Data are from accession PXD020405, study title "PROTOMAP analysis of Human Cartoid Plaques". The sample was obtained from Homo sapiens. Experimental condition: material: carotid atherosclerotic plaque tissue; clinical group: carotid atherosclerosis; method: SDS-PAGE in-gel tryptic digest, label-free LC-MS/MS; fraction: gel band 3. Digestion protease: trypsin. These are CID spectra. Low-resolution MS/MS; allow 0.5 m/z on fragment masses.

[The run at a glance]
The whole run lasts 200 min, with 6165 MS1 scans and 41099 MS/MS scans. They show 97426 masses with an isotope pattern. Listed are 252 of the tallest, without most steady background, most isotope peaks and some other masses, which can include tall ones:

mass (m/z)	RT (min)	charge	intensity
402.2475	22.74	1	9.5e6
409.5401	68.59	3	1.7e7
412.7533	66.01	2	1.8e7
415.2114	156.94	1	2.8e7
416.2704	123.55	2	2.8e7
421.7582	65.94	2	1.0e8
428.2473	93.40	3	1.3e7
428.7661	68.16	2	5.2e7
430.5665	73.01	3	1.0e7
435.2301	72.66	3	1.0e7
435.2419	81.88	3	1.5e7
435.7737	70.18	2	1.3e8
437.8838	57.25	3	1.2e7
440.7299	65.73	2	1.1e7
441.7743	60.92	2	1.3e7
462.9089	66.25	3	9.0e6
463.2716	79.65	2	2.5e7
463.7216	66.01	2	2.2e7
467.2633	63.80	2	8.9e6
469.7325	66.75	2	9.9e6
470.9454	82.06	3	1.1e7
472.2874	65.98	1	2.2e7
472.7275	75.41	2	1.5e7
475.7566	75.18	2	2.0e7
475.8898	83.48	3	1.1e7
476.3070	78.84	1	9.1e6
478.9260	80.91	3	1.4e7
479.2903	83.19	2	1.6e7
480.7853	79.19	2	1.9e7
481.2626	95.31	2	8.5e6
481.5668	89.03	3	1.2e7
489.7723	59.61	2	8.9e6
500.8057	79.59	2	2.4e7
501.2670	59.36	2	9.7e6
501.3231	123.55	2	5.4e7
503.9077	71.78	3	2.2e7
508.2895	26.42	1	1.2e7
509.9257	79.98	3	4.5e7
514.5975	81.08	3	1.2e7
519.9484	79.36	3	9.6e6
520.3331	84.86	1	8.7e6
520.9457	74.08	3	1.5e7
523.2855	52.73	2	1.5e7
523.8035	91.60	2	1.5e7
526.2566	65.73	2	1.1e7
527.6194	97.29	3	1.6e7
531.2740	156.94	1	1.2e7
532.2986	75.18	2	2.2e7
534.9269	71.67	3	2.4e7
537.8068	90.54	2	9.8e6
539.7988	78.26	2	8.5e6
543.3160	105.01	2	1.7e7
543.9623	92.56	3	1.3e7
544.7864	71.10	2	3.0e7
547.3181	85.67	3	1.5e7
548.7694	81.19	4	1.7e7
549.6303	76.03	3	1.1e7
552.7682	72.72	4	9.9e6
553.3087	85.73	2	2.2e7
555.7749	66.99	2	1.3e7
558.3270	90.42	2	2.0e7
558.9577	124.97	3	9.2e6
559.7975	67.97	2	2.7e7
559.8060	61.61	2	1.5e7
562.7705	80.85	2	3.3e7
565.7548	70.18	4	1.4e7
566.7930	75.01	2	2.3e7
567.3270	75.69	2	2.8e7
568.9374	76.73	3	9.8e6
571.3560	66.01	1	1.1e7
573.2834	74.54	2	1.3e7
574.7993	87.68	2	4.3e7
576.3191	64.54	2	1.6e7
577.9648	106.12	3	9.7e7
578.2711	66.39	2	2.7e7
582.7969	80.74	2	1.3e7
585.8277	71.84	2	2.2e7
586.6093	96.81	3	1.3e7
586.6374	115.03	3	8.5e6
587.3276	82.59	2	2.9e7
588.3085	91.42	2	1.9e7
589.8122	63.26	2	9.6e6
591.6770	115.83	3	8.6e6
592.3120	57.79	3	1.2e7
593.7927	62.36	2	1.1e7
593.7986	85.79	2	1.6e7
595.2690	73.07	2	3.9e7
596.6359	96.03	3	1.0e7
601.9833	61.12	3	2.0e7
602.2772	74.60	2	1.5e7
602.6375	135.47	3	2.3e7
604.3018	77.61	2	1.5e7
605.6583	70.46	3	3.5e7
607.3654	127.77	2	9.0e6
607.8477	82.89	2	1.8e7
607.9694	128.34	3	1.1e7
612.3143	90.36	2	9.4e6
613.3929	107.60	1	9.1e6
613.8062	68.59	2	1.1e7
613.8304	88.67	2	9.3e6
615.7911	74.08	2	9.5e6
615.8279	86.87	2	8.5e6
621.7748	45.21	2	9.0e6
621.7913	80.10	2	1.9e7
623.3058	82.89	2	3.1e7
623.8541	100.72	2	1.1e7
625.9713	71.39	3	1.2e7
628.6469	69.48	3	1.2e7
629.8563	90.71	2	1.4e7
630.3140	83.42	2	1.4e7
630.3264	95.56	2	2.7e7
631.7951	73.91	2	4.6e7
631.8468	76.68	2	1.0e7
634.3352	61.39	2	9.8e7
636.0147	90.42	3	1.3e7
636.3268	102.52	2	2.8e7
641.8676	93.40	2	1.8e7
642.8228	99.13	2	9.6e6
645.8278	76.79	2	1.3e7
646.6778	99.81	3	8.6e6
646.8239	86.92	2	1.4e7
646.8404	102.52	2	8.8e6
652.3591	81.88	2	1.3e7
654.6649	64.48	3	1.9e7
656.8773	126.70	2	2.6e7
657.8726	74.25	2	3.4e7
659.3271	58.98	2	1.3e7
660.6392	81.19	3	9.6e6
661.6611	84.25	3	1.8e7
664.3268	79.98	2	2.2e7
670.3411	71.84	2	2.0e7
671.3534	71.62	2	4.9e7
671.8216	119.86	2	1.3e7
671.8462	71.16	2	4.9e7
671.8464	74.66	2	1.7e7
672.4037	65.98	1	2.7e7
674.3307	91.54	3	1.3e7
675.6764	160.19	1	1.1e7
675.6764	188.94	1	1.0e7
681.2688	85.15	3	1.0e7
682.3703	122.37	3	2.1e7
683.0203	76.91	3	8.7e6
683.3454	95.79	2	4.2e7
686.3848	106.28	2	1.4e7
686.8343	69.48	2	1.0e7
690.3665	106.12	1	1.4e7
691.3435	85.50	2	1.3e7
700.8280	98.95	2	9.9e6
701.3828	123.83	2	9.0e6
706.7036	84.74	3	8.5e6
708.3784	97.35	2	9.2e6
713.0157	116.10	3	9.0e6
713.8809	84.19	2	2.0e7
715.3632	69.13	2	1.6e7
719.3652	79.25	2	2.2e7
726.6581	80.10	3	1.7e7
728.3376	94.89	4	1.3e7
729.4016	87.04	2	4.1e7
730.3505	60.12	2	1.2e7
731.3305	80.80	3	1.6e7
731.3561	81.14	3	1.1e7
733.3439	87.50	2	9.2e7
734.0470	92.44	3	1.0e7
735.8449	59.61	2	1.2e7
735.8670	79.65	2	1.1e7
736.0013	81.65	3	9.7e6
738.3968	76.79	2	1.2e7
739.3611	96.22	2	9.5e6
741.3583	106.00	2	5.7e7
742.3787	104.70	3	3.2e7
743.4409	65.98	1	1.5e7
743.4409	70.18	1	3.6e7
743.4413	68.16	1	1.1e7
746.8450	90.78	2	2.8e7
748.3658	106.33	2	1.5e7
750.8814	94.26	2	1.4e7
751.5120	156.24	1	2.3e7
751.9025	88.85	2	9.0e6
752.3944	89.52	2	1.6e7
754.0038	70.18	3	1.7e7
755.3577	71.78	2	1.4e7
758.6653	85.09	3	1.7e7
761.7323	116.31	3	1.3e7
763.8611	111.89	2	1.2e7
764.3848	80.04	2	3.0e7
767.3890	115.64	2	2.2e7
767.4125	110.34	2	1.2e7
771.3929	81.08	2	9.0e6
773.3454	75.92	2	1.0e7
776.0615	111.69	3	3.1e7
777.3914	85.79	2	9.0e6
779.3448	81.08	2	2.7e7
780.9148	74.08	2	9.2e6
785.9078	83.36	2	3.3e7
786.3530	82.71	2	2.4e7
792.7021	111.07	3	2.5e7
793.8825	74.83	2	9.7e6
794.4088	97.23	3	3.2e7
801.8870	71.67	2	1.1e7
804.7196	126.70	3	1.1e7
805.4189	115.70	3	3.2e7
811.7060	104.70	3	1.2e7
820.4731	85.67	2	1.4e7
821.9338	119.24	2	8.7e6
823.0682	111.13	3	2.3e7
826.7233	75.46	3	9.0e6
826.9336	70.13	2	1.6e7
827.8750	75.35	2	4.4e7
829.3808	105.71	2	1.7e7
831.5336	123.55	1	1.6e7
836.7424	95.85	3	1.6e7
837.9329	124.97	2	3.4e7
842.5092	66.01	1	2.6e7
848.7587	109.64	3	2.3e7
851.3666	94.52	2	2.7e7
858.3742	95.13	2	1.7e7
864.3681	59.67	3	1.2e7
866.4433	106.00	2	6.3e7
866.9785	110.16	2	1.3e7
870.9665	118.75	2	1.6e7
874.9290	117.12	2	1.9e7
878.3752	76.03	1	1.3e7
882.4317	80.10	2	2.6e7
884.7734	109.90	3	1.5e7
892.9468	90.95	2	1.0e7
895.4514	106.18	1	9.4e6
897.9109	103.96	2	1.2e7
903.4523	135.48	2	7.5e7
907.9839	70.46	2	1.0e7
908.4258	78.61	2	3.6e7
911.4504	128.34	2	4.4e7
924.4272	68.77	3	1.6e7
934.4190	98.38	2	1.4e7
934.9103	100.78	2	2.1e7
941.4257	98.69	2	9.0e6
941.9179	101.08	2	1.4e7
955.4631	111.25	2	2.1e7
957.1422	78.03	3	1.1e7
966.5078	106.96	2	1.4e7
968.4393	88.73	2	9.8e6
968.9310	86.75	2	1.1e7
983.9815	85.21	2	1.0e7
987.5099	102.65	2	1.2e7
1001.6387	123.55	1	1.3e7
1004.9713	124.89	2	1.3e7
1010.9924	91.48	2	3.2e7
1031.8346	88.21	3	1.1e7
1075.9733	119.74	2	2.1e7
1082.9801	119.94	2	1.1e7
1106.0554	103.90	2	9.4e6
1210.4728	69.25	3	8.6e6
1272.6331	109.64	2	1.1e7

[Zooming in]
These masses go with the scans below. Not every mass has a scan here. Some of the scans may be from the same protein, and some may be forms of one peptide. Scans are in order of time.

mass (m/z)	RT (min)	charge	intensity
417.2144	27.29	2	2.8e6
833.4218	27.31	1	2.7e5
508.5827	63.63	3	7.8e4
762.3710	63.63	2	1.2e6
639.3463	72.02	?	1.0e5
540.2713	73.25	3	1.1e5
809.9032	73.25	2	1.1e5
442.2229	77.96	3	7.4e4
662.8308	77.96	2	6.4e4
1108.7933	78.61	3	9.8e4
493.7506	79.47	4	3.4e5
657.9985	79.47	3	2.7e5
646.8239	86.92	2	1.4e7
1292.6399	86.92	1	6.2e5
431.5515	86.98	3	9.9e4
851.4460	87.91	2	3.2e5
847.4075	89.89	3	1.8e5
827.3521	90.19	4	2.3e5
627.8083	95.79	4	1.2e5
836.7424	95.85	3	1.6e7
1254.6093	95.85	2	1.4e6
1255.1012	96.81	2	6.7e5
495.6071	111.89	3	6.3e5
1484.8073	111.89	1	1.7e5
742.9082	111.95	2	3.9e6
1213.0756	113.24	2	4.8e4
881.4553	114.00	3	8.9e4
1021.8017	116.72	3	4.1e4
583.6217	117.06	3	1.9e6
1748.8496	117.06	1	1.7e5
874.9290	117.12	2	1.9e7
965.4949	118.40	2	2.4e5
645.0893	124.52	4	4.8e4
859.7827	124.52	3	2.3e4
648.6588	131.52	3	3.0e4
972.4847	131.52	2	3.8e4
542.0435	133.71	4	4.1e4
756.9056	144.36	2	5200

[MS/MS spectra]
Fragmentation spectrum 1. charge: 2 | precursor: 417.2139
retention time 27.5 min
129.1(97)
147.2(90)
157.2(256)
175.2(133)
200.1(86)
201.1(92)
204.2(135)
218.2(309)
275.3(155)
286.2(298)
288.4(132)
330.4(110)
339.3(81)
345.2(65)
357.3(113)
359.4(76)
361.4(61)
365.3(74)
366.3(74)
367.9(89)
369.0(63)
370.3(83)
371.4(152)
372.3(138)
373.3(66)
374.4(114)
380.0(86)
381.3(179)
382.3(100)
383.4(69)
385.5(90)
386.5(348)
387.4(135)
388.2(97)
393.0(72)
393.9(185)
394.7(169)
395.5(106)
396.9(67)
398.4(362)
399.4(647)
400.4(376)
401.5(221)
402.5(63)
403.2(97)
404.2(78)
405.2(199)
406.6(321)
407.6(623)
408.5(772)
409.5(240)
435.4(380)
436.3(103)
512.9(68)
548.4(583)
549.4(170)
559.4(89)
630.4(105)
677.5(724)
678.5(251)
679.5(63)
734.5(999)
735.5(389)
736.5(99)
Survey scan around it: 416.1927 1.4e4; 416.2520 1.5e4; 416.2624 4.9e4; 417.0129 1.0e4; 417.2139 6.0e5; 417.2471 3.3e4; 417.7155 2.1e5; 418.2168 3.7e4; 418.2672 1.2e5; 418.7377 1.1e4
Assignments: a2 or y1-H2O = 129.1, y1 = 147.2, b2 = 157.2, y2 = 204.2, y4++ = 218.2, y3 = 275.3, b3 = 286.2, y6++ = 339.3, y7++ = 367.9, a4 = 371.4, b4-H2O = 381.3, b4 = 399.4, prec-H2O++ = 408.5, y4 = 435.4, y4 M+1 = 436.3, y5 = 548.4, y5 M+1 = 549.4, b5 = 559.4, b6 = 630.4, y6 = 677.5, y6 M+1 = 678.5, y7 = 734.5, y7 M+1 = 735.5
Likeliest peptide: VGELC(cam)AGK (confidence 99%)
From: Vinculin (VCL, P18206)

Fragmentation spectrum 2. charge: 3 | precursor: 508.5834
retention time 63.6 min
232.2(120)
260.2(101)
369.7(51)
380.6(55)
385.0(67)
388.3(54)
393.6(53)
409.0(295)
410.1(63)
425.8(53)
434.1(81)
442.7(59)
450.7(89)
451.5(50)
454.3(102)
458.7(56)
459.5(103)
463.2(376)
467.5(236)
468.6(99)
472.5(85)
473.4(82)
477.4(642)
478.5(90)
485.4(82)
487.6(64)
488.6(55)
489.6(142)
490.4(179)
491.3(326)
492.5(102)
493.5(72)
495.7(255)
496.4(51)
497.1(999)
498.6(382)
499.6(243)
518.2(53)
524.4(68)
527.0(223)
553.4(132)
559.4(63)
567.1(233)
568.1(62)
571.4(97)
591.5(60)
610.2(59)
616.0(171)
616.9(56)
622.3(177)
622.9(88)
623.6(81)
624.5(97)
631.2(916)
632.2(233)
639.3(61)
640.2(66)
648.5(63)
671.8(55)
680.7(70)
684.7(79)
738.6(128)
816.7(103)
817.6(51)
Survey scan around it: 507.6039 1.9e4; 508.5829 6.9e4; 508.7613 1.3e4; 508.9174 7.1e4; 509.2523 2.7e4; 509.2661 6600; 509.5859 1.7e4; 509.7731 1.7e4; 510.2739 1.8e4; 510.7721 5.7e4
Assignments: y6++ = 369.7, y7++ = 434.1, b8++ = 450.7, y8++ or y4 = 477.4, y9++ = 527.0, b5 = 571.4, y10++ = 591.5, y5 = 624.5, y11++ = 648.5, y6 = 738.6
Likeliest peptide: EVNEVSQNFQTTK (confidence 99%)
From: Protein Niban 1 (NIBAN1, Q9BZQ8)

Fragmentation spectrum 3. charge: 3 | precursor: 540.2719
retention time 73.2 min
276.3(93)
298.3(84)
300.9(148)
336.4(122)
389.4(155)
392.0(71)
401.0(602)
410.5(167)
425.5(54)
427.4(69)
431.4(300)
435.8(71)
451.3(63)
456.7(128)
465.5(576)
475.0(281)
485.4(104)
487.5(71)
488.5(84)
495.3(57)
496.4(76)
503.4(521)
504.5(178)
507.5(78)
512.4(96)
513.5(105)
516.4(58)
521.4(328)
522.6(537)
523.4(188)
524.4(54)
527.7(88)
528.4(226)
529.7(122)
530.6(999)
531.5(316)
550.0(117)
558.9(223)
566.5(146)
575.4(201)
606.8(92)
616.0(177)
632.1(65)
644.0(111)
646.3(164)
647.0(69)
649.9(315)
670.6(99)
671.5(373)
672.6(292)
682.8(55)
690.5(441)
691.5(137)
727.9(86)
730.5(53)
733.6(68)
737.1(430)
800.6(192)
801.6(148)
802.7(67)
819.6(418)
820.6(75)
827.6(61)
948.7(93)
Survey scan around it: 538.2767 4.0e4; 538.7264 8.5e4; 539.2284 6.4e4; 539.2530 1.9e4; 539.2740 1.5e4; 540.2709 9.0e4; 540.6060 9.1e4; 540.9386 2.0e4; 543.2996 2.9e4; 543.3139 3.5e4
Assignments: y2 = 276.3, b5++ = 300.9, b6++ = 336.4, y3 = 389.4, b7-H2O++ = 392.0, b7++ = 401.0, y7++ = 410.5, b8++ = 465.5, y8++ = 475.0, b4-H2O = 485.4, y4 = 488.5, b4 = 503.4, b4 M+1 = 504.5, y10++ = 558.9, b10++ = 566.5, y5 = 575.4, b6 = 671.5, y6 = 690.5, y6 M+1 = 691.5, b13++ = 737.1, b7 = 800.6, y7 = 819.6, y7 M+1 = 820.6, y8 = 948.7
Likeliest peptide: K(me)C(cam)SLPAEEDSVLEK (confidence 85%)
From: Microtubule-associated protein 4 (MAP4, P27816)

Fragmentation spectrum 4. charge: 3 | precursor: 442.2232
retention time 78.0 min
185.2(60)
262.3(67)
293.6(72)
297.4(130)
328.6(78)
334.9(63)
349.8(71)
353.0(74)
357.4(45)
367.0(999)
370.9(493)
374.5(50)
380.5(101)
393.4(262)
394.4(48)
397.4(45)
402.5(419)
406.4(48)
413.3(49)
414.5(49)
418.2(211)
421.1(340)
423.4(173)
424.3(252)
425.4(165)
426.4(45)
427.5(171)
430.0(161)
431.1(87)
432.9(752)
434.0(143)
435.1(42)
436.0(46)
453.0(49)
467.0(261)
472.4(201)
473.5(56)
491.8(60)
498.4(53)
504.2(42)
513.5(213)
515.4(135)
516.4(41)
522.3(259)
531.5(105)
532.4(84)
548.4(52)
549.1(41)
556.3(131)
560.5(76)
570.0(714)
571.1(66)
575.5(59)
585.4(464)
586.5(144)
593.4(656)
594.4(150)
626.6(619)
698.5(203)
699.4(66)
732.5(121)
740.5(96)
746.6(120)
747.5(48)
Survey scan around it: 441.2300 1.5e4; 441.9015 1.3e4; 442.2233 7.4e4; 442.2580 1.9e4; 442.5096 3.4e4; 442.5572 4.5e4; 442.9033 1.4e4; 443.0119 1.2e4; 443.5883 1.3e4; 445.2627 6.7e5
Assignments: y2 = 262.3, y5++ = 297.4, b6++ = 367.0, y6++ = 370.9, y3 or b7-H2O++ = 393.4, b7++ = 402.5, y7++ = 427.5, b8++ = 467.0, b4 = 472.4, b4 M+1 = 473.5, y4 = 522.3, b5 = 585.4, b5 M+1 = 586.5, y5 = 593.4, y5 M+1 = 594.4, b6 = 732.5, y6 = 740.5
Likeliest peptide: RMALLM(ox)AEMSR (confidence 99%)
From: Vinculin (VCL, P18206)

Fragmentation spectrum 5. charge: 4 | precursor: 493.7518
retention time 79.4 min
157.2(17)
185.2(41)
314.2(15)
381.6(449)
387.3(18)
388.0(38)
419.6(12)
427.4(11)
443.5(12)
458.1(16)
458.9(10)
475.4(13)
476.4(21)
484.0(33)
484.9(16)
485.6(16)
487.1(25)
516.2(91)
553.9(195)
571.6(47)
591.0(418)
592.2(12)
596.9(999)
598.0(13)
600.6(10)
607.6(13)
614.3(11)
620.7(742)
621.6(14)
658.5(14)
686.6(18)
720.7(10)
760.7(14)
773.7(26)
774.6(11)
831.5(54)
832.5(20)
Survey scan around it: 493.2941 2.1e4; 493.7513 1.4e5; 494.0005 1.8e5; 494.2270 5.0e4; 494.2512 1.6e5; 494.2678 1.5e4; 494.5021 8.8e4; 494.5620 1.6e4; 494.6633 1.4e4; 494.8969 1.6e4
Assignments: b2 = 185.2, y9+++ = 381.6, y4 or y12+++ = 516.2, y13+++ = 553.9, y9++ = 571.6, y14+++ = 596.9, y15+++ = 620.7, y12++ = 773.7, b7 = 831.5, b7 M+1 = 832.5
Likeliest peptide: IAELC(pam)DDPKERDDILR (confidence 85%)
From: Vinculin (VCL, P18206)

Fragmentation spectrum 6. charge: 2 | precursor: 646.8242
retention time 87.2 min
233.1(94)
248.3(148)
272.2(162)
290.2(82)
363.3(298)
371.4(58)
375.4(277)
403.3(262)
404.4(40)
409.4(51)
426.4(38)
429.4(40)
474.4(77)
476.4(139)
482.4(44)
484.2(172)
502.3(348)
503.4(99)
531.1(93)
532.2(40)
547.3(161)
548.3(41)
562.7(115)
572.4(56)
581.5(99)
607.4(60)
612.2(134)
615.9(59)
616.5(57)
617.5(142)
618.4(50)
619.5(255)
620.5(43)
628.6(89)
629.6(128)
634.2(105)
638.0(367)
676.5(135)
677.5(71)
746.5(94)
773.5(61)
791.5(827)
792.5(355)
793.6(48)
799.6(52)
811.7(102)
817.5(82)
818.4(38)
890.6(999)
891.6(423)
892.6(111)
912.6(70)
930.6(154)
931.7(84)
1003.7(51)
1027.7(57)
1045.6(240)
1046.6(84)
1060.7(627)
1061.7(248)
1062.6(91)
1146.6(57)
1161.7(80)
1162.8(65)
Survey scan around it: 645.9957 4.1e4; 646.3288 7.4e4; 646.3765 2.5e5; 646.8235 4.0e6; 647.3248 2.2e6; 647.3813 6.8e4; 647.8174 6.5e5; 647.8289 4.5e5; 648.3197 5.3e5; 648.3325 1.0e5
Assignments: b2 = 233.1, y2 = 248.3, b3-H2O = 272.2, b3 = 290.2, y3 = 363.3, a4 = 375.4, b4 = 403.3, b4 M+1 = 404.4, a5 = 474.4, y4 = 476.4, b5 or y9++ = 502.3, y10++ = 531.1, y5 = 547.3, y5 M+1 = 548.3, y11-H2O++ = 572.4, y11++ = 581.5, b6 = 617.5, b6 M+1 = 618.4, prec-H2O++ = 638.0, y6 = 676.5, y6 M+1 = 677.5, b7 = 746.5, y7-H2O = 773.5, y7 = 791.5, y7 M+1 = 792.5, b8-H2O = 799.6, b8 = 817.5, b8 M+1 = 818.4, y8 = 890.6, y8 M+1 = 891.6, b9-H2O = 912.6, b9 = 930.6, b9 M+1 = 931.7, y9 = 1003.7, b10-H2O = 1027.7, b10 = 1045.6, b10 M+1 = 1046.6, y10 = 1060.7, y10 M+1 = 1061.7, b11 = 1146.6, y11 = 1161.7, y11 M+1 = 1162.8
Likeliest peptide: MTGLVDEAIDTK (confidence 99%)
From: Vinculin (VCL, P18206)

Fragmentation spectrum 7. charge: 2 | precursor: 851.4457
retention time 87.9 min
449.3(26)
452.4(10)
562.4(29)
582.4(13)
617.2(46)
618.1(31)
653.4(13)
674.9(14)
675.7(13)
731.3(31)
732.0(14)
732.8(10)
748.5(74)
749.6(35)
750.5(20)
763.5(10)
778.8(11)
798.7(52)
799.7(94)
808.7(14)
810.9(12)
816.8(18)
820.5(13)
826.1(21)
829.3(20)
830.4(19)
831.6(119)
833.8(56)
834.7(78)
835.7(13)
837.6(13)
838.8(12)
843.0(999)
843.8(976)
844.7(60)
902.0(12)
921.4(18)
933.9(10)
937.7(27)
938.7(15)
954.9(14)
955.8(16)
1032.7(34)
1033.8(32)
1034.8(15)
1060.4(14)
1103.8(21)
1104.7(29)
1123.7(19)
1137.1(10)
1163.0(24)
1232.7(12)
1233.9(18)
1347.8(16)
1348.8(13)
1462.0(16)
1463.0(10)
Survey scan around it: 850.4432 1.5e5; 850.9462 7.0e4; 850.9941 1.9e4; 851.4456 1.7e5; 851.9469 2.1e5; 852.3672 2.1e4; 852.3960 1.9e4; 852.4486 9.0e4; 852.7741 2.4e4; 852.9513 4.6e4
Assignments: y4 = 449.3, y5 = 562.4, y12++ = 617.2, y7 = 748.5, y7 M+1 = 749.6, b9-NH3 = 937.7, b9-NH3 M+1 = 938.7, y10 = 1032.7, y11 = 1103.8
Likeliest peptide: QILDEAGKVGELC(pam)AGK (confidence 70%)
From: Vinculin (VCL, P18206), if the peptide is right

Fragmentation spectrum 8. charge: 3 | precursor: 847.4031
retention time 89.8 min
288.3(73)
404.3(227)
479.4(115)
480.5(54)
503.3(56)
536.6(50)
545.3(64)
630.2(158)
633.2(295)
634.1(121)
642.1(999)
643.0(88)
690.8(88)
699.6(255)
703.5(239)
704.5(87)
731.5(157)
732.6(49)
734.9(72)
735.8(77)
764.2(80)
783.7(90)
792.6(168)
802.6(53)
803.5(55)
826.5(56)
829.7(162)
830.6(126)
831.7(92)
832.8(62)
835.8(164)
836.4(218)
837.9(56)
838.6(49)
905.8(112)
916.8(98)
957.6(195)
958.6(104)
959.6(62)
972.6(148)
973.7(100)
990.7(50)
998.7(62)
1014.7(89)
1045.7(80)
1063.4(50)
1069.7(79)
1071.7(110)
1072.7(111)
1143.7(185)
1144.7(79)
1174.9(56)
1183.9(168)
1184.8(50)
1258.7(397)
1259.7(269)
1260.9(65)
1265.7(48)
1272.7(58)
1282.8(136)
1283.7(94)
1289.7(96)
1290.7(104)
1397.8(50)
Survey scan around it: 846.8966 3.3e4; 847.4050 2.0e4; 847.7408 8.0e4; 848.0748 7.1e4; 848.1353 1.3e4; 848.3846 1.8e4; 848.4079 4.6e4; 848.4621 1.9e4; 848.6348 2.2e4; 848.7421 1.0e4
Assignments: y2 = 288.3, y8++ = 479.4, y10++ = 536.6, y4 = 545.3, b11++ = 630.2, y12++ = 642.1, y13++ = 699.6, y6 = 731.5, y6 M+1 = 732.6, y14++ = 734.9, b14++ = 764.2, b15-H2O++ = 783.7, b15++ = 792.6, b17++ = 905.8, y8 = 957.6, y8 M+1 = 958.6, b8 = 959.6, b19++ = 998.7, y9 = 1014.7, b20++ = 1063.4, y10 = 1071.7, b9 = 1072.7, b10 = 1143.7, b10 M+1 = 1144.7, b22++ = 1183.9, b11 = 1258.7, b11 M+1 = 1259.7, y12-NH3 = 1265.7, y12 = 1282.8, y12 M+1 = 1283.7, y13 = 1397.8
Likeliest peptide: KIDAAQNW(diox)LADPNGGPEGEEQIR (confidence 80%)
From: Vinculin (VCL, P18206), if the peptide is right

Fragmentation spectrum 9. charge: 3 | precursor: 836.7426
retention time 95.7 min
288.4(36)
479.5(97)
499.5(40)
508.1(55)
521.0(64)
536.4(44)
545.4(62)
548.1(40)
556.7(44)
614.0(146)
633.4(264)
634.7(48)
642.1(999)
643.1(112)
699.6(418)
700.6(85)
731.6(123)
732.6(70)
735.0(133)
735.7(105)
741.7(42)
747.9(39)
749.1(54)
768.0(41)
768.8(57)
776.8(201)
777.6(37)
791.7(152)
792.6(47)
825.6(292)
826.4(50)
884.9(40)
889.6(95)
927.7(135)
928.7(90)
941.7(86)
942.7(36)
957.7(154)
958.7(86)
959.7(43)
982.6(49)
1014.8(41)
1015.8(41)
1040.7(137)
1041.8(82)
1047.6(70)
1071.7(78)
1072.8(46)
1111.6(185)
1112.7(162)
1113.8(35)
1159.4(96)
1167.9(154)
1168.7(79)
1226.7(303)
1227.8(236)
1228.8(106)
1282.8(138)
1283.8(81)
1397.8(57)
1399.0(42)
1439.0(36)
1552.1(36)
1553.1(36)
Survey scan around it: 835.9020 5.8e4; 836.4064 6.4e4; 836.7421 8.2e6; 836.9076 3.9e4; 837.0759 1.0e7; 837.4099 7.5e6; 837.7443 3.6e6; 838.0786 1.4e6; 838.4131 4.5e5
Assignments: y2 = 288.4, y8++ = 479.5, b5 = 499.5, y9++ = 508.1, b9++ = 521.0, y10++ = 536.4, y4 = 545.4, b10++ = 556.7, b11++ = 614.0, y12++ = 642.1, y13++ = 699.6, y6 = 731.6, y6 M+1 = 732.6, y14++ = 735.0, b7 = 741.7, b15++ = 776.8, y15++ = 791.7, y16++ = 884.9, b17++ = 889.6, b8 = 927.7, b8 M+1 = 928.7, y17++ = 941.7, y8 = 957.7, y8 M+1 = 958.7, b19++ = 982.6, y9 = 1014.8, b9 = 1040.7, b9 M+1 = 1041.8, y10 = 1071.7, y10 M+1 = 1072.8, b22++ = 1167.9, b11 = 1226.7, b11 M+1 = 1227.8, y12 = 1282.8, y12 M+1 = 1283.8, y13 = 1397.8, y13 M+1 = 1399.0, b15 = 1552.1, b15 M+1 = 1553.1
Likeliest peptide: KIDAAQNWLADPNGGPEGEEQIR (confidence 99%)
From: Vinculin (VCL, P18206)

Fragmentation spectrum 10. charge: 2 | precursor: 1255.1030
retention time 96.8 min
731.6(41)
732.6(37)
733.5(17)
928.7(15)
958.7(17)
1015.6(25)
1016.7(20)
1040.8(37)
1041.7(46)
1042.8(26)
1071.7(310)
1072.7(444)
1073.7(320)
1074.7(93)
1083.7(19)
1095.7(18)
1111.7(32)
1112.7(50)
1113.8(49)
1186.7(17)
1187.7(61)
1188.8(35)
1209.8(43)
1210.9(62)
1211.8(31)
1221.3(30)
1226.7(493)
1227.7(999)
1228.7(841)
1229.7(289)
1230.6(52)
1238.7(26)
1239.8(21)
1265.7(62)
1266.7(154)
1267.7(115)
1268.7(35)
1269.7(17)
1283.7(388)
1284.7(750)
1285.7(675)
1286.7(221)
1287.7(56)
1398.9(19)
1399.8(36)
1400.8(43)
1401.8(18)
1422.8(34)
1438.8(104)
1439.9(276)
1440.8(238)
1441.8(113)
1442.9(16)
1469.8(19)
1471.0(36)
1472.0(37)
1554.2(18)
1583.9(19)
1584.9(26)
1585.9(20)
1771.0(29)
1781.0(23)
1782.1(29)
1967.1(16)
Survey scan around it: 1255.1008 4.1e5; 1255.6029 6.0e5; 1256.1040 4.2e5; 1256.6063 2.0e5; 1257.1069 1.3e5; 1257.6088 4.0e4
Against scan 9, this peptide measures about 0.99 Da heavier. The peaks in common include that scan's b9, b11, y6 and y10.
Assignments: y6 = 731.6, b9 = 1040.8, y19++ = 1041.7, y10 = 1071.7, b10 = 1111.7, b11-NH3 = 1209.8, b11 = 1226.7, y12-H2O = 1265.7, y12-NH3 = 1266.7, y12-NH3 M+1 = 1267.7, y12 = 1283.7, b13 = 1438.8
Likeliest peptide: KIDAAQNWLADPN(deam)GGPEGEEQIR (confidence 80%); else KIDAAQNWLADPNGGPEGEEQ(deam)IR (confidence 5%)
From: Vinculin (VCL, P18206)

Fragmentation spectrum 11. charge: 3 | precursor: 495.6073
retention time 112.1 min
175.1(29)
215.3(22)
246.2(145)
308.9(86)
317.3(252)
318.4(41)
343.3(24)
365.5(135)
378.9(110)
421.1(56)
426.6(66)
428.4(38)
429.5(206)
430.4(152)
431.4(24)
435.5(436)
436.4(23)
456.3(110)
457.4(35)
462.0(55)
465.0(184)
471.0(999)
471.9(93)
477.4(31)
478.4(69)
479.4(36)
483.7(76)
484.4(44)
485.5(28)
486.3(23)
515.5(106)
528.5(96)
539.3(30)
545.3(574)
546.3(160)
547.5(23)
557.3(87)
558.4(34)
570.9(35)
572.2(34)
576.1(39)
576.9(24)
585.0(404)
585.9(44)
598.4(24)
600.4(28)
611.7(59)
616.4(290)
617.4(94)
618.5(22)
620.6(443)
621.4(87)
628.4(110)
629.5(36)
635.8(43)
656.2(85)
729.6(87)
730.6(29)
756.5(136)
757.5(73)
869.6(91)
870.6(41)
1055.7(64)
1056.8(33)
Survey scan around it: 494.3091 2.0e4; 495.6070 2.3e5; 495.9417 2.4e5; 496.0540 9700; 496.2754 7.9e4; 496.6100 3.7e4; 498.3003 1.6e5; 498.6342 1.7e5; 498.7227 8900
Assignments: y1 = 175.1, y2 = 246.2, y6++ = 308.9, y3 = 317.3, b3 = 343.3, y7++ = 365.5, b7++ = 378.9, a4 = 428.4, y8++ = 429.5, y4 = 430.4, y4 M+1 = 431.4, b8++ = 435.5, b4 = 456.3, b4 M+1 = 457.4, y9++ = 465.0, b9++ = 471.0, y10++ = 515.5, b10++ or y5-NH3 = 528.5, b5-H2O = 539.3, y5 = 545.3, y5 M+1 = 546.3, b5 = 557.3, b5 M+1 = 558.4, b11++ = 585.0, y6-H2O = 598.4, a6 = 600.4, y6 = 616.4, y6 M+1 = 617.4, b12++ = 620.6, b6 = 628.4, b6 M+1 = 629.5, b13++ = 656.2, y7 = 729.6, y7 M+1 = 730.6, b7 = 756.5, b7 M+1 = 757.5, b8 = 869.6, b8 M+1 = 870.6, b10 = 1055.7, b10 M+1 = 1056.8
Likeliest peptide: VDQLTAQLADLAAR (confidence 99%)
From: Vinculin (VCL, P18206)

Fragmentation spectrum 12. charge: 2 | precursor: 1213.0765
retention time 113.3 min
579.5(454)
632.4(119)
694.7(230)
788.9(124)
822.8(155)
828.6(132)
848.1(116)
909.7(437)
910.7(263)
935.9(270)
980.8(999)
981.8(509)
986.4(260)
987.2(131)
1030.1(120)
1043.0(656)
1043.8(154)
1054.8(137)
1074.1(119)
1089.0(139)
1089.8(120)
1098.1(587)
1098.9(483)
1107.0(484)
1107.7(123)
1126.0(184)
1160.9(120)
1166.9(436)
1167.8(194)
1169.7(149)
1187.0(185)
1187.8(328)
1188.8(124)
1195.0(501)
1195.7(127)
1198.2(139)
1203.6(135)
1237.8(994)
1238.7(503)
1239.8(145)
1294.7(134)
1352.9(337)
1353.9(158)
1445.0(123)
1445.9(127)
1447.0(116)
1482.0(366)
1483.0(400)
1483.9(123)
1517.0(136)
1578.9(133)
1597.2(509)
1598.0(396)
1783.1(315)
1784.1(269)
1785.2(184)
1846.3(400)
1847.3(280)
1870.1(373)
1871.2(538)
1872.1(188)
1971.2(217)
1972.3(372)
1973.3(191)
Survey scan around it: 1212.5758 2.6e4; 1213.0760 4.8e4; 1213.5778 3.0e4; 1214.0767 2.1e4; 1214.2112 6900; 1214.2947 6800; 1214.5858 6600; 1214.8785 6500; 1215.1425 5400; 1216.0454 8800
Assignments: y5 = 579.5, y6 = 694.7, y7 = 822.8, y8 = 909.7, y8 M+1 = 910.7, y16++ = 935.9, y9 = 980.8, y9 M+1 = 981.8, y18++ = 1043.0, b9-H2O = 1054.8, y19++ = 1107.0, y10 = 1166.9, y10 M+1 = 1167.8, b10 = 1187.8, b10 M+1 = 1188.8, y11 = 1237.8, y11 M+1 = 1238.7, y12 = 1352.9, y12 M+1 = 1353.9, b12 = 1445.0, b12 M+1 = 1445.9, y13 = 1482.0, y13 M+1 = 1483.0, y14-H2O = 1578.9, y14 = 1597.2, y14 M+1 = 1598.0, y15 = 1783.1, y15 M+1 = 1784.1, b16 = 1846.3, b16 M+1 = 1847.3, y16 = 1870.1, y17 = 1971.2
Likeliest peptide: VLQLTSWDEDAWASKDTEAMK as its M+1 isotope (confidence 98%)
From: Vinculin (VCL, P18206)

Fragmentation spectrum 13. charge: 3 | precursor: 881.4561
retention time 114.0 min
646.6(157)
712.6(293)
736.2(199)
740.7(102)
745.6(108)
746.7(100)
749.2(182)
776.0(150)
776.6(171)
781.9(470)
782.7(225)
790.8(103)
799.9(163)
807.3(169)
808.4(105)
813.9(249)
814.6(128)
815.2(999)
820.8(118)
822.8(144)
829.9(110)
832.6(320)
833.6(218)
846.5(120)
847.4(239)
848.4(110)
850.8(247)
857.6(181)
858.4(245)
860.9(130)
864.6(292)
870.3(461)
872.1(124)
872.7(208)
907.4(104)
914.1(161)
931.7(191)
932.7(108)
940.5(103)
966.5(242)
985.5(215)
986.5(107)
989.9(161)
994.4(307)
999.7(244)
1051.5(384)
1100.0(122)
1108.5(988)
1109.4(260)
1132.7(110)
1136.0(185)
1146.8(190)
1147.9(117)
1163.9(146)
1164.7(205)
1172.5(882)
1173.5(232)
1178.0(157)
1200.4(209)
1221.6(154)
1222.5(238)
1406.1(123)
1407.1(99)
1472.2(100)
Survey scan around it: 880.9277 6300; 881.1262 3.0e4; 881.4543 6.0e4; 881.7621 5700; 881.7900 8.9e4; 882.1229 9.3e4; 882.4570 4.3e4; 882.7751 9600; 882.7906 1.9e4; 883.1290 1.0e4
Assignments: y6 = 712.6, y12++ = 736.2, b13++ = 749.2, y19+++ = 781.9, y20+++ = 815.2, b14++ = 822.8, y14++ = 857.6, b15-H2O++ = 870.3, y15++ = 914.1, b16++ = 966.5, y16++ = 994.4, y8 = 999.7, y17++ = 1051.5, y18++ = 1108.5, b19++ = 1136.0, y9 = 1146.8, y9 M+1 = 1147.9, y19++ or b10 = 1172.5, b20++ = 1200.4
Likeliest peptide: SLVQNNC(cam)LSRPNIFLC(pam)PEIEPK (confidence 40%)
From: SWI/SNF complex subunit SMARCC2 (SMARCC2, Q8TAQ2), if the peptide is right

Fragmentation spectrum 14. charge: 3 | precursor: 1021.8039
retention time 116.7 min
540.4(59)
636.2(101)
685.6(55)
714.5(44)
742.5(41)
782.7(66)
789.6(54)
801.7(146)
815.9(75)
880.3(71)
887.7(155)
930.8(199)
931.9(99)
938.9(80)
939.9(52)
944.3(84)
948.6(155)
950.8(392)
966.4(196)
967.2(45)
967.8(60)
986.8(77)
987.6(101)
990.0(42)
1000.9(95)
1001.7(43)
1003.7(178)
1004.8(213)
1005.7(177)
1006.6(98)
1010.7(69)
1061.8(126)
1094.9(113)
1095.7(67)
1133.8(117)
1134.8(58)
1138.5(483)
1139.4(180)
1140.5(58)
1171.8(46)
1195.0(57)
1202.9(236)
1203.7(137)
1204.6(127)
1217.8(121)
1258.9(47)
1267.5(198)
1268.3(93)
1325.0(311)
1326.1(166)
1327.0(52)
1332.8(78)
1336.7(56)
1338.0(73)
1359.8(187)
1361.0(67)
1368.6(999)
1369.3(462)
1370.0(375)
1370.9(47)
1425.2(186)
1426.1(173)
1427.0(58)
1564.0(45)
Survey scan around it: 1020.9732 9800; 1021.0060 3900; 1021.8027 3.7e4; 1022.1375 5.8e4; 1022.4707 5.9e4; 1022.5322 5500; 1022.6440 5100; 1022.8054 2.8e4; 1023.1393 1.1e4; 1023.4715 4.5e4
Assignments: y11++ = 636.2, y12++ = 685.6, b7 = 789.6, y15++ = 880.3, y16++ = 930.8, y8 = 948.6, b9-H2O = 987.6, y19++ = 1094.9, y10 = 1133.8, y10 M+1 = 1134.8, y20++ = 1138.5, y21++ = 1202.9, y22++ = 1267.5, y23++ = 1325.0, y12 = 1370.0, y12 M+1 = 1370.9
Likeliest peptide: TNISDEESEQATEM(ox)LVHNAQN(deam)LMQSVK (confidence 55%); else TNISDEESEQATEM(ox)LVHNAQ(deam)NLMQSVK (confidence 20%); else TNISDEESEQATEM(ox)LVHNAQNLMQ(deam)SVK (confidence 15%)
From: Vinculin (VCL, P18206)

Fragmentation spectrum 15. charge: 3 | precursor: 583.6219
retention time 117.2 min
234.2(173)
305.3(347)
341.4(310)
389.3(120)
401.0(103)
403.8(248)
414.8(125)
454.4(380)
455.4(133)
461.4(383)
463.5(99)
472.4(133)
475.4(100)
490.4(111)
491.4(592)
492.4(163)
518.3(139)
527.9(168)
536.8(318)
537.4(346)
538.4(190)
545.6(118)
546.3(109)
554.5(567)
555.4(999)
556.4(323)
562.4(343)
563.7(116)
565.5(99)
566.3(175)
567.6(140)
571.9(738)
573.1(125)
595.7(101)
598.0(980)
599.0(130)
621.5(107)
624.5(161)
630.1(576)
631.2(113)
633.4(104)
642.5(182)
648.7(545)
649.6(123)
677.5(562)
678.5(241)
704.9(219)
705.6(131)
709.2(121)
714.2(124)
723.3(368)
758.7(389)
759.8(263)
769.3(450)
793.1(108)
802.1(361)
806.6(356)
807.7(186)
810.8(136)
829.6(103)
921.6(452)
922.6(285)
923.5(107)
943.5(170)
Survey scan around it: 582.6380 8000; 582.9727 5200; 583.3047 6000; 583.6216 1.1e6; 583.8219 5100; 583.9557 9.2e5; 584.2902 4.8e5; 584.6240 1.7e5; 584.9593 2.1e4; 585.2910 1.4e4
Assignments: y2 = 234.2, y3 = 305.3, b3 = 341.4, y7++ = 403.8, b7++ = 414.8, b4 = 454.4, b4 M+1 = 455.4, y8++ = 461.4, b8-H2O++ = 463.5, b8++ = 472.4, y4 = 491.4, y4 M+1 = 492.4, b9-H2O++ = 527.9, b9++ = 536.8, y9++ = 554.5, b5 = 555.4, b5 M+1 = 556.4, y5 = 562.4, y10++ = 598.0, b6-H2O = 624.5, b11++ = 630.1, b6 = 642.5, y11++ = 648.7, y6 = 677.5, y6 M+1 = 678.5, y12++ = 704.9, b12++ = 723.3, b13++ = 758.7, y13++ = 769.3, b14-H2O++ = 793.1, b14++ = 802.1, y7 = 806.6, y7 M+1 = 807.7, y8 = 921.6, y8 M+1 = 922.6, b8 = 943.5
Likeliest peptide: VLQLTSWDEDAWASK (confidence 99%)
From: Vinculin (VCL, P18206)

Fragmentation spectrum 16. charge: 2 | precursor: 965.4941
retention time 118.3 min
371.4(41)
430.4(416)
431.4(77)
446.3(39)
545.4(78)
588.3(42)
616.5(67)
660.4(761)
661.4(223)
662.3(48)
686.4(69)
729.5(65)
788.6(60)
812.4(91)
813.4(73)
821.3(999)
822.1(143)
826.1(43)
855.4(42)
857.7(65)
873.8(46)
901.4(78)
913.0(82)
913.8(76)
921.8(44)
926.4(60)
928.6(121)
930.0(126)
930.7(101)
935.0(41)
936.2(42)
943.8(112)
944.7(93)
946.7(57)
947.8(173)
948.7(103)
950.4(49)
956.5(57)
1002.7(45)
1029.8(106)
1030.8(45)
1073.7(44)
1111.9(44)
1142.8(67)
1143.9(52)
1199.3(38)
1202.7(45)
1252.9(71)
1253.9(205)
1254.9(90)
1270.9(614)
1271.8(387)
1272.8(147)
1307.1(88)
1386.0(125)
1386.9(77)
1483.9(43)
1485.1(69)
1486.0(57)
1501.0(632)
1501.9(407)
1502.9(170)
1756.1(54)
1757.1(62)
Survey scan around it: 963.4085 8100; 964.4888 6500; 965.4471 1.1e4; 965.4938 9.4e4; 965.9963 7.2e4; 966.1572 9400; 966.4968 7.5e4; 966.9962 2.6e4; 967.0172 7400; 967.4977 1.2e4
Compared with scan 11, this peptide measures about 445.17 Da heavier. The peaks in common include scan 11's y4, y6 and y7. Shifted by that mass: that scan's b3 to 788.6 (b6 here), b4 to 901.4 (b7 here), b5 to 1002.7 (b8 here), b6 to 1073.7 (b9 here), b10 to 1501.0 (b13 here).
Assignments: y4 = 430.4, y4 M+1 = 431.4, b3 = 446.3, y6 = 616.5, b5 = 660.4, b5 M+1 = 661.4, y7 = 729.5, b6 = 788.6, y15++ = 821.3, y8 = 857.7, b7 = 901.4, y9 = 928.6, b8 = 1002.7, y10 = 1029.8, y10 M+1 = 1030.8, b9 = 1073.7, y11 = 1142.8, y11 M+1 = 1143.9, y12-H2O = 1252.9, y12-NH3 = 1253.9, y12-NH3 M+1 = 1254.9, y12 = 1270.9, y12 M+1 = 1271.8, y13 or b12 = 1386.0, b13-NH3 = 1483.9, y14 = 1485.1, y14 M+1 = 1486.0, b13 = 1501.0, b13 M+1 = 1501.9
Likeliest peptide: C(pam)DRVDQLTAQLADLAAR (confidence 65%)
From: Vinculin (VCL, P18206), if the peptide is right

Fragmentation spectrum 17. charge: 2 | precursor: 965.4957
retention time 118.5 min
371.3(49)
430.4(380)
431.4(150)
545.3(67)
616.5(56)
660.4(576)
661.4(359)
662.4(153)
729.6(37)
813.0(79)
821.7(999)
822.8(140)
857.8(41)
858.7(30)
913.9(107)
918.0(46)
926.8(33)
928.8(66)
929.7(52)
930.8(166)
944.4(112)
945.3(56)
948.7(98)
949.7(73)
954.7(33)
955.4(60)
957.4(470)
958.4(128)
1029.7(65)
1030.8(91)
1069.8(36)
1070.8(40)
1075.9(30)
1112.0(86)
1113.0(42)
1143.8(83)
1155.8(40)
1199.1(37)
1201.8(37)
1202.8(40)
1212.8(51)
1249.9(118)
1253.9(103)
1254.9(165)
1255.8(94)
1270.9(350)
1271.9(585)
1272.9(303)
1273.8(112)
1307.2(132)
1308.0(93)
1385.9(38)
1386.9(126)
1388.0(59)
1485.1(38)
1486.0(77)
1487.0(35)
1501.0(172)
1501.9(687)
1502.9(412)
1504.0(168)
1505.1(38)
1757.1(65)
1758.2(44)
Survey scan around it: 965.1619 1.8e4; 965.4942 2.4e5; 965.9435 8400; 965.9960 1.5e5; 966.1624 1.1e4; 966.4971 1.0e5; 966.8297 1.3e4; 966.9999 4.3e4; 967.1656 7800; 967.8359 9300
Assignments: nothing assigned
Likeliest peptide: not identified

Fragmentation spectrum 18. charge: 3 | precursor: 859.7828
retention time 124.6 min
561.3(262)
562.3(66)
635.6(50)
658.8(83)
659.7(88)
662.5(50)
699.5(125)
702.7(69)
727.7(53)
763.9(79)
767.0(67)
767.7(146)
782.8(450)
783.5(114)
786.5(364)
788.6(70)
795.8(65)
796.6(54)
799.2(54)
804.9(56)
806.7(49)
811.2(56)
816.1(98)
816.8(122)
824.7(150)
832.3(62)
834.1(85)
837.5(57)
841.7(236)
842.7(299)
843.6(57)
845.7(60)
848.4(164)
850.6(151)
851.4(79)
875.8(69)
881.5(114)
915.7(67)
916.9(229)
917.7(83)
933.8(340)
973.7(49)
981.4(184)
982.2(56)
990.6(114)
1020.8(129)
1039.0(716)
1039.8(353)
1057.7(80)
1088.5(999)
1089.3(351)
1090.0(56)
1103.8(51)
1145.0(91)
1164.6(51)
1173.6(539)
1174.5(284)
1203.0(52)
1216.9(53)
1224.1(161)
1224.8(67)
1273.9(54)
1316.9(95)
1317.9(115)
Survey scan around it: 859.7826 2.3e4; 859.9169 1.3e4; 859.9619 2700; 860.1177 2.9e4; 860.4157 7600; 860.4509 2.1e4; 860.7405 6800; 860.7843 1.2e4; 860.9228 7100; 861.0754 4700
Assignments: y6-H2O = 699.5, y14++ = 767.0, y22+++ = 782.8, y15++ = 824.7, y16++ = 881.5, y17++ = 916.9, y18++ = 981.4, y9 = 990.6, y19++ = 1039.0, y20++ = 1088.5, y21++ = 1145.0, y22++ = 1173.6, y23++ = 1224.1
Likeliest peptide: MTGLVDEAIDTKSLLDASEEAIKK (confidence 99%)
From: Vinculin (VCL, P18206)

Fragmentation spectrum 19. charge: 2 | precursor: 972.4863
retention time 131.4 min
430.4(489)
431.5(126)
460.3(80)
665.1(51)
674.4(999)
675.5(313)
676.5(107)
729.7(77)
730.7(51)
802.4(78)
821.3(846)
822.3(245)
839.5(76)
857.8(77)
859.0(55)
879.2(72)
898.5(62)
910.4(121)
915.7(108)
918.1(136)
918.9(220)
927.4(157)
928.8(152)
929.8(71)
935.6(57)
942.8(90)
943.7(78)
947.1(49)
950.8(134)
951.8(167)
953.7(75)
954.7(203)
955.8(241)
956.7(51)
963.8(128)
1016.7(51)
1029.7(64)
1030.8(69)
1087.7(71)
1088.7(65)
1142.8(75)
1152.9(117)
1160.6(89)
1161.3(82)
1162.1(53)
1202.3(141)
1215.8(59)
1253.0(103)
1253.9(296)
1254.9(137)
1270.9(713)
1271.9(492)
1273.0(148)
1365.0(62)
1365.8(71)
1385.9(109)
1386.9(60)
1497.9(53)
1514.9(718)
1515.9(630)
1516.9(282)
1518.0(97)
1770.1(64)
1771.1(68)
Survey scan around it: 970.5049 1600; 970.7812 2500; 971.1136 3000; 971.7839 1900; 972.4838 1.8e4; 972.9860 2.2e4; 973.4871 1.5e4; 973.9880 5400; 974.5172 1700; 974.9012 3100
Compared with scan 11, the neutral mass is about 459.16 Da heavier. The peaks in common include scan 11's y4 and y7. Moved by the same mass, divided by the ion's charge: scan 11's b3 to 802.4 (b6 here), b5 to 1016.7 (b8 here), b6 to 1087.7 (b9 here), b7 to 1215.8 (b10 here), b8++ to 665.1 (b11++ here).
Assignments: y4 = 430.4, y4 M+1 = 431.5, b3 = 460.3, b11++ = 665.1, b5 = 674.4, b5 M+1 = 675.5, y7 = 729.7, b6 = 802.4, y15++ = 821.3, y8-H2O = 839.5, b7-NH3 = 898.5, y9 = 928.8, y9 M+1 = 929.8, prec-H2O++ = 963.8, b8 = 1016.7, y10 = 1029.7, b9 = 1087.7, y11 = 1142.8, b10 = 1215.8, y12-NH3 = 1253.9, y12-NH3 M+1 = 1254.9, y12 = 1270.9, y12 M+1 = 1271.9, y13 = 1385.9, y13 M+1 = 1386.9, b13-NH3 = 1497.9, b13 = 1514.9, b13 M+1 = 1515.9, b16 = 1770.1, b16 M+1 = 1771.1
Likeliest peptide: (fo)-C(cam)DRVDQLTAQLADLAAR (confidence 85%)
From: Vinculin (VCL, P18206)

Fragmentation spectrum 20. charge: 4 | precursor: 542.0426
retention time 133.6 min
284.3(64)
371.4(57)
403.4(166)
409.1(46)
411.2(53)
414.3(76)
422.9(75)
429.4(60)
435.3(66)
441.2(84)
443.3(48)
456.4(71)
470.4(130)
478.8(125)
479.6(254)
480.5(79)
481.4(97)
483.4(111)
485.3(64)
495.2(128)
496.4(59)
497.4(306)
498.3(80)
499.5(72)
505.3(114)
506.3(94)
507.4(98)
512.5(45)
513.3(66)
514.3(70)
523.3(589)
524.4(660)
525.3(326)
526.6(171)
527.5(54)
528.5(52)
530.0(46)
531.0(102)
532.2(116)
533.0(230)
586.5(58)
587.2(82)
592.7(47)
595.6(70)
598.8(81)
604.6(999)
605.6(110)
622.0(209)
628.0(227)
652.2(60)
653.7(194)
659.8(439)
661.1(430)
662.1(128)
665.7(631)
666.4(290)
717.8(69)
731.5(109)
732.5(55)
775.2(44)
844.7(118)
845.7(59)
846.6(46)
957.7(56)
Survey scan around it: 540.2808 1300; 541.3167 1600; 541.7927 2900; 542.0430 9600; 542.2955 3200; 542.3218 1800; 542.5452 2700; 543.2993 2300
Assignments: b3 = 284.3, b4 = 371.4, y10+++ = 403.4, y11+++ = 441.2, b10-H2O++ = 470.4, b10++ = 479.6, y8++ = 497.4, y4-H2O = 513.3, y4-NH3 = 514.3, b12++ = 586.5, y16+++ = 598.8, y10++ = 604.6, y17+++ = 628.0, b13++ = 659.8, y11++ = 661.1, y18+++ = 665.7, y6 or b8 = 731.5, y13++ = 775.2, b10 = 957.7
Likeliest peptide: GILSGTSDLLLTFDEAEVRK as its M+1 isotope (confidence 70%); else GILSGTSDLLLTFDEAEVR(cit)K (confidence 15%)
From: Vinculin (VCL, P18206)

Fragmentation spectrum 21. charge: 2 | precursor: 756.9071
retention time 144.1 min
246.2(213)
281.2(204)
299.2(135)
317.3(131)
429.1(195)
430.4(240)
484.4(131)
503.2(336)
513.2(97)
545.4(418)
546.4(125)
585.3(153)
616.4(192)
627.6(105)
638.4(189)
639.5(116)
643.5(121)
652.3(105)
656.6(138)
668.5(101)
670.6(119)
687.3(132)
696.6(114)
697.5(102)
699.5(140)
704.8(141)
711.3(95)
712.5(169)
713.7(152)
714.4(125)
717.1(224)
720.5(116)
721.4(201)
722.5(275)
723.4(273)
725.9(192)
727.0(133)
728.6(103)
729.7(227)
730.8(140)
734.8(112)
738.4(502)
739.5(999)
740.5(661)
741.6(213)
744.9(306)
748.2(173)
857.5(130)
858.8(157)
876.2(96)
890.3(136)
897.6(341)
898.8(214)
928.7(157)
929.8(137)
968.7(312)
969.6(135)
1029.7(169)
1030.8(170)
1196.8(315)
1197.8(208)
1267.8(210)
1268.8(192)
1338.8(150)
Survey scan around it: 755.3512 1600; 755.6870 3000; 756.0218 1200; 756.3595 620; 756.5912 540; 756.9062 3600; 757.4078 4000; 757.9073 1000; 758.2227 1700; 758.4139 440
Relative to scan 11, the neutral mass is about 28.00 Da heavier. The peaks in common include scan 11's y2, y3, y4, y5, y6 and y7. Shifted by that mass: scan 11's b4 to 484.4, b5 to 585.3, b6 to 656.6, b8 to 897.6.
Assignments: y2 = 246.2, y3 = 317.3, y4 = 430.4, b4 = 484.4, y5 = 545.4, y5 M+1 = 546.4, b5 = 585.3, y6 = 616.4, b6-H2O = 638.4, b6 = 656.6, y7-NH3 = 712.5, y7 = 729.7, y7 M+1 = 730.8, prec-H2O++ = 748.2, y8 = 857.5, b8 = 897.6, b8 M+1 = 898.8, y9 = 928.7, b9 = 968.7, b9 M+1 = 969.6, y10 = 1029.7, b11 = 1196.8, b11 M+1 = 1197.8, b12 = 1267.8, b12 M+1 = 1268.8, b13 = 1338.8
Likeliest peptide: (fo)-VDQLTAQLADLAAR (confidence 90%)
From: Vinculin (VCL, P18206)

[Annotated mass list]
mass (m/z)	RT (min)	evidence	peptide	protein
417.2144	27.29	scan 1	VGELC(cam)AGK	VCL
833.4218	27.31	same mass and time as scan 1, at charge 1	VGELC(cam)AGK	VCL
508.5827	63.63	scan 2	EVNEVSQNFQTTK	NIBAN1
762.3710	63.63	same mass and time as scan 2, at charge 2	EVNEVSQNFQTTK	NIBAN1
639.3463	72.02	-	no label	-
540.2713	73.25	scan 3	K(me)C(cam)SLPAEEDSVLEK	MAP4
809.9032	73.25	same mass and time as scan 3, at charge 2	K(me)C(cam)SLPAEEDSVLEK	MAP4
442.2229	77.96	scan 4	RMALLM(ox)AEMSR	VCL
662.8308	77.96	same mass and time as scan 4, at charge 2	RMALLM(ox)AEMSR	VCL
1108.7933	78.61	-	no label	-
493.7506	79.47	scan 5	IAELC(pam)DDPKERDDILR	VCL
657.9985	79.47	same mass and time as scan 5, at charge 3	IAELC(pam)DDPKERDDILR	VCL
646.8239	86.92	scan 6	MTGLVDEAIDTK	VCL
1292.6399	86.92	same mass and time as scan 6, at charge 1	MTGLVDEAIDTK	VCL
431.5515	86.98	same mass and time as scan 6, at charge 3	MTGLVDEAIDTK	VCL
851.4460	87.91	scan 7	QILDEAGKVGELC(pam)AGK (uncertain)	VCL, if the peptide is right
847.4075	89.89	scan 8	KIDAAQNW(diox)LADPNGGPEGEEQIR (uncertain)	VCL, if the peptide is right
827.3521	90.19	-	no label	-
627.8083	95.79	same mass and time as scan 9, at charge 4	KIDAAQNWLADPNGGPEGEEQIR	VCL
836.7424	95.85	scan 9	KIDAAQNWLADPNGGPEGEEQIR	VCL
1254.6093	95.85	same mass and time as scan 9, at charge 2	KIDAAQNWLADPNGGPEGEEQIR	VCL
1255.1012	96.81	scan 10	KIDAAQNWLADPN(deam)GGPEGEEQIR (site uncertain)	VCL
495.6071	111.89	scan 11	VDQLTAQLADLAAR	VCL
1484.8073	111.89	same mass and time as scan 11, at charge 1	VDQLTAQLADLAAR	VCL
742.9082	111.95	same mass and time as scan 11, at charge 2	VDQLTAQLADLAAR	VCL
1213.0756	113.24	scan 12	VLQLTSWDEDAWASKDTEAMK as its M+1 isotope	VCL
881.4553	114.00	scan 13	SLVQNNC(cam)LSRPNIFLC(pam)PEIEPK (only a guess)	SMARCC2, if the peptide is right
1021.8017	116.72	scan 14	TNISDEESEQATEM(ox)LVHNAQN(deam)LMQSVK (site uncertain)	VCL
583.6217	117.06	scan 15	VLQLTSWDEDAWASK	VCL
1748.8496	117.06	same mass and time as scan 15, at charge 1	VLQLTSWDEDAWASK	VCL
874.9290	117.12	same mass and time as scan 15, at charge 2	VLQLTSWDEDAWASK	VCL
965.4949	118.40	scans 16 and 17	C(pam)DRVDQLTAQLADLAAR (uncertain)	VCL, if the peptide is right
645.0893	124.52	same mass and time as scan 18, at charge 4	MTGLVDEAIDTKSLLDASEEAIKK	VCL
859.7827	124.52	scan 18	MTGLVDEAIDTKSLLDASEEAIKK	VCL
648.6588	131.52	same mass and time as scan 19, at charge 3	(fo)-C(cam)DRVDQLTAQLADLAAR	VCL
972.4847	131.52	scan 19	(fo)-C(cam)DRVDQLTAQLADLAAR	VCL
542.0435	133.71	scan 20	GILSGTSDLLLTFDEAEVRK as its M+1 isotope (uncertain)	VCL
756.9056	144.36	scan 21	(fo)-VDQLTAQLADLAAR	VCL

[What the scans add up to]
- Scans 1, 4, 5, 6, 9, 10, 11, 12, 14, 15, 18, 19, 20 and 21: 12 peptides of Vinculin (VCL, P18206). These scans cover residues 114-133, 247-267, 309-316, 387-409, 418-433, 545-561, 709-732, 993-1003 and 1077-1103 of its 1134 residues. Scans 7, 8 and 16 may belong here too.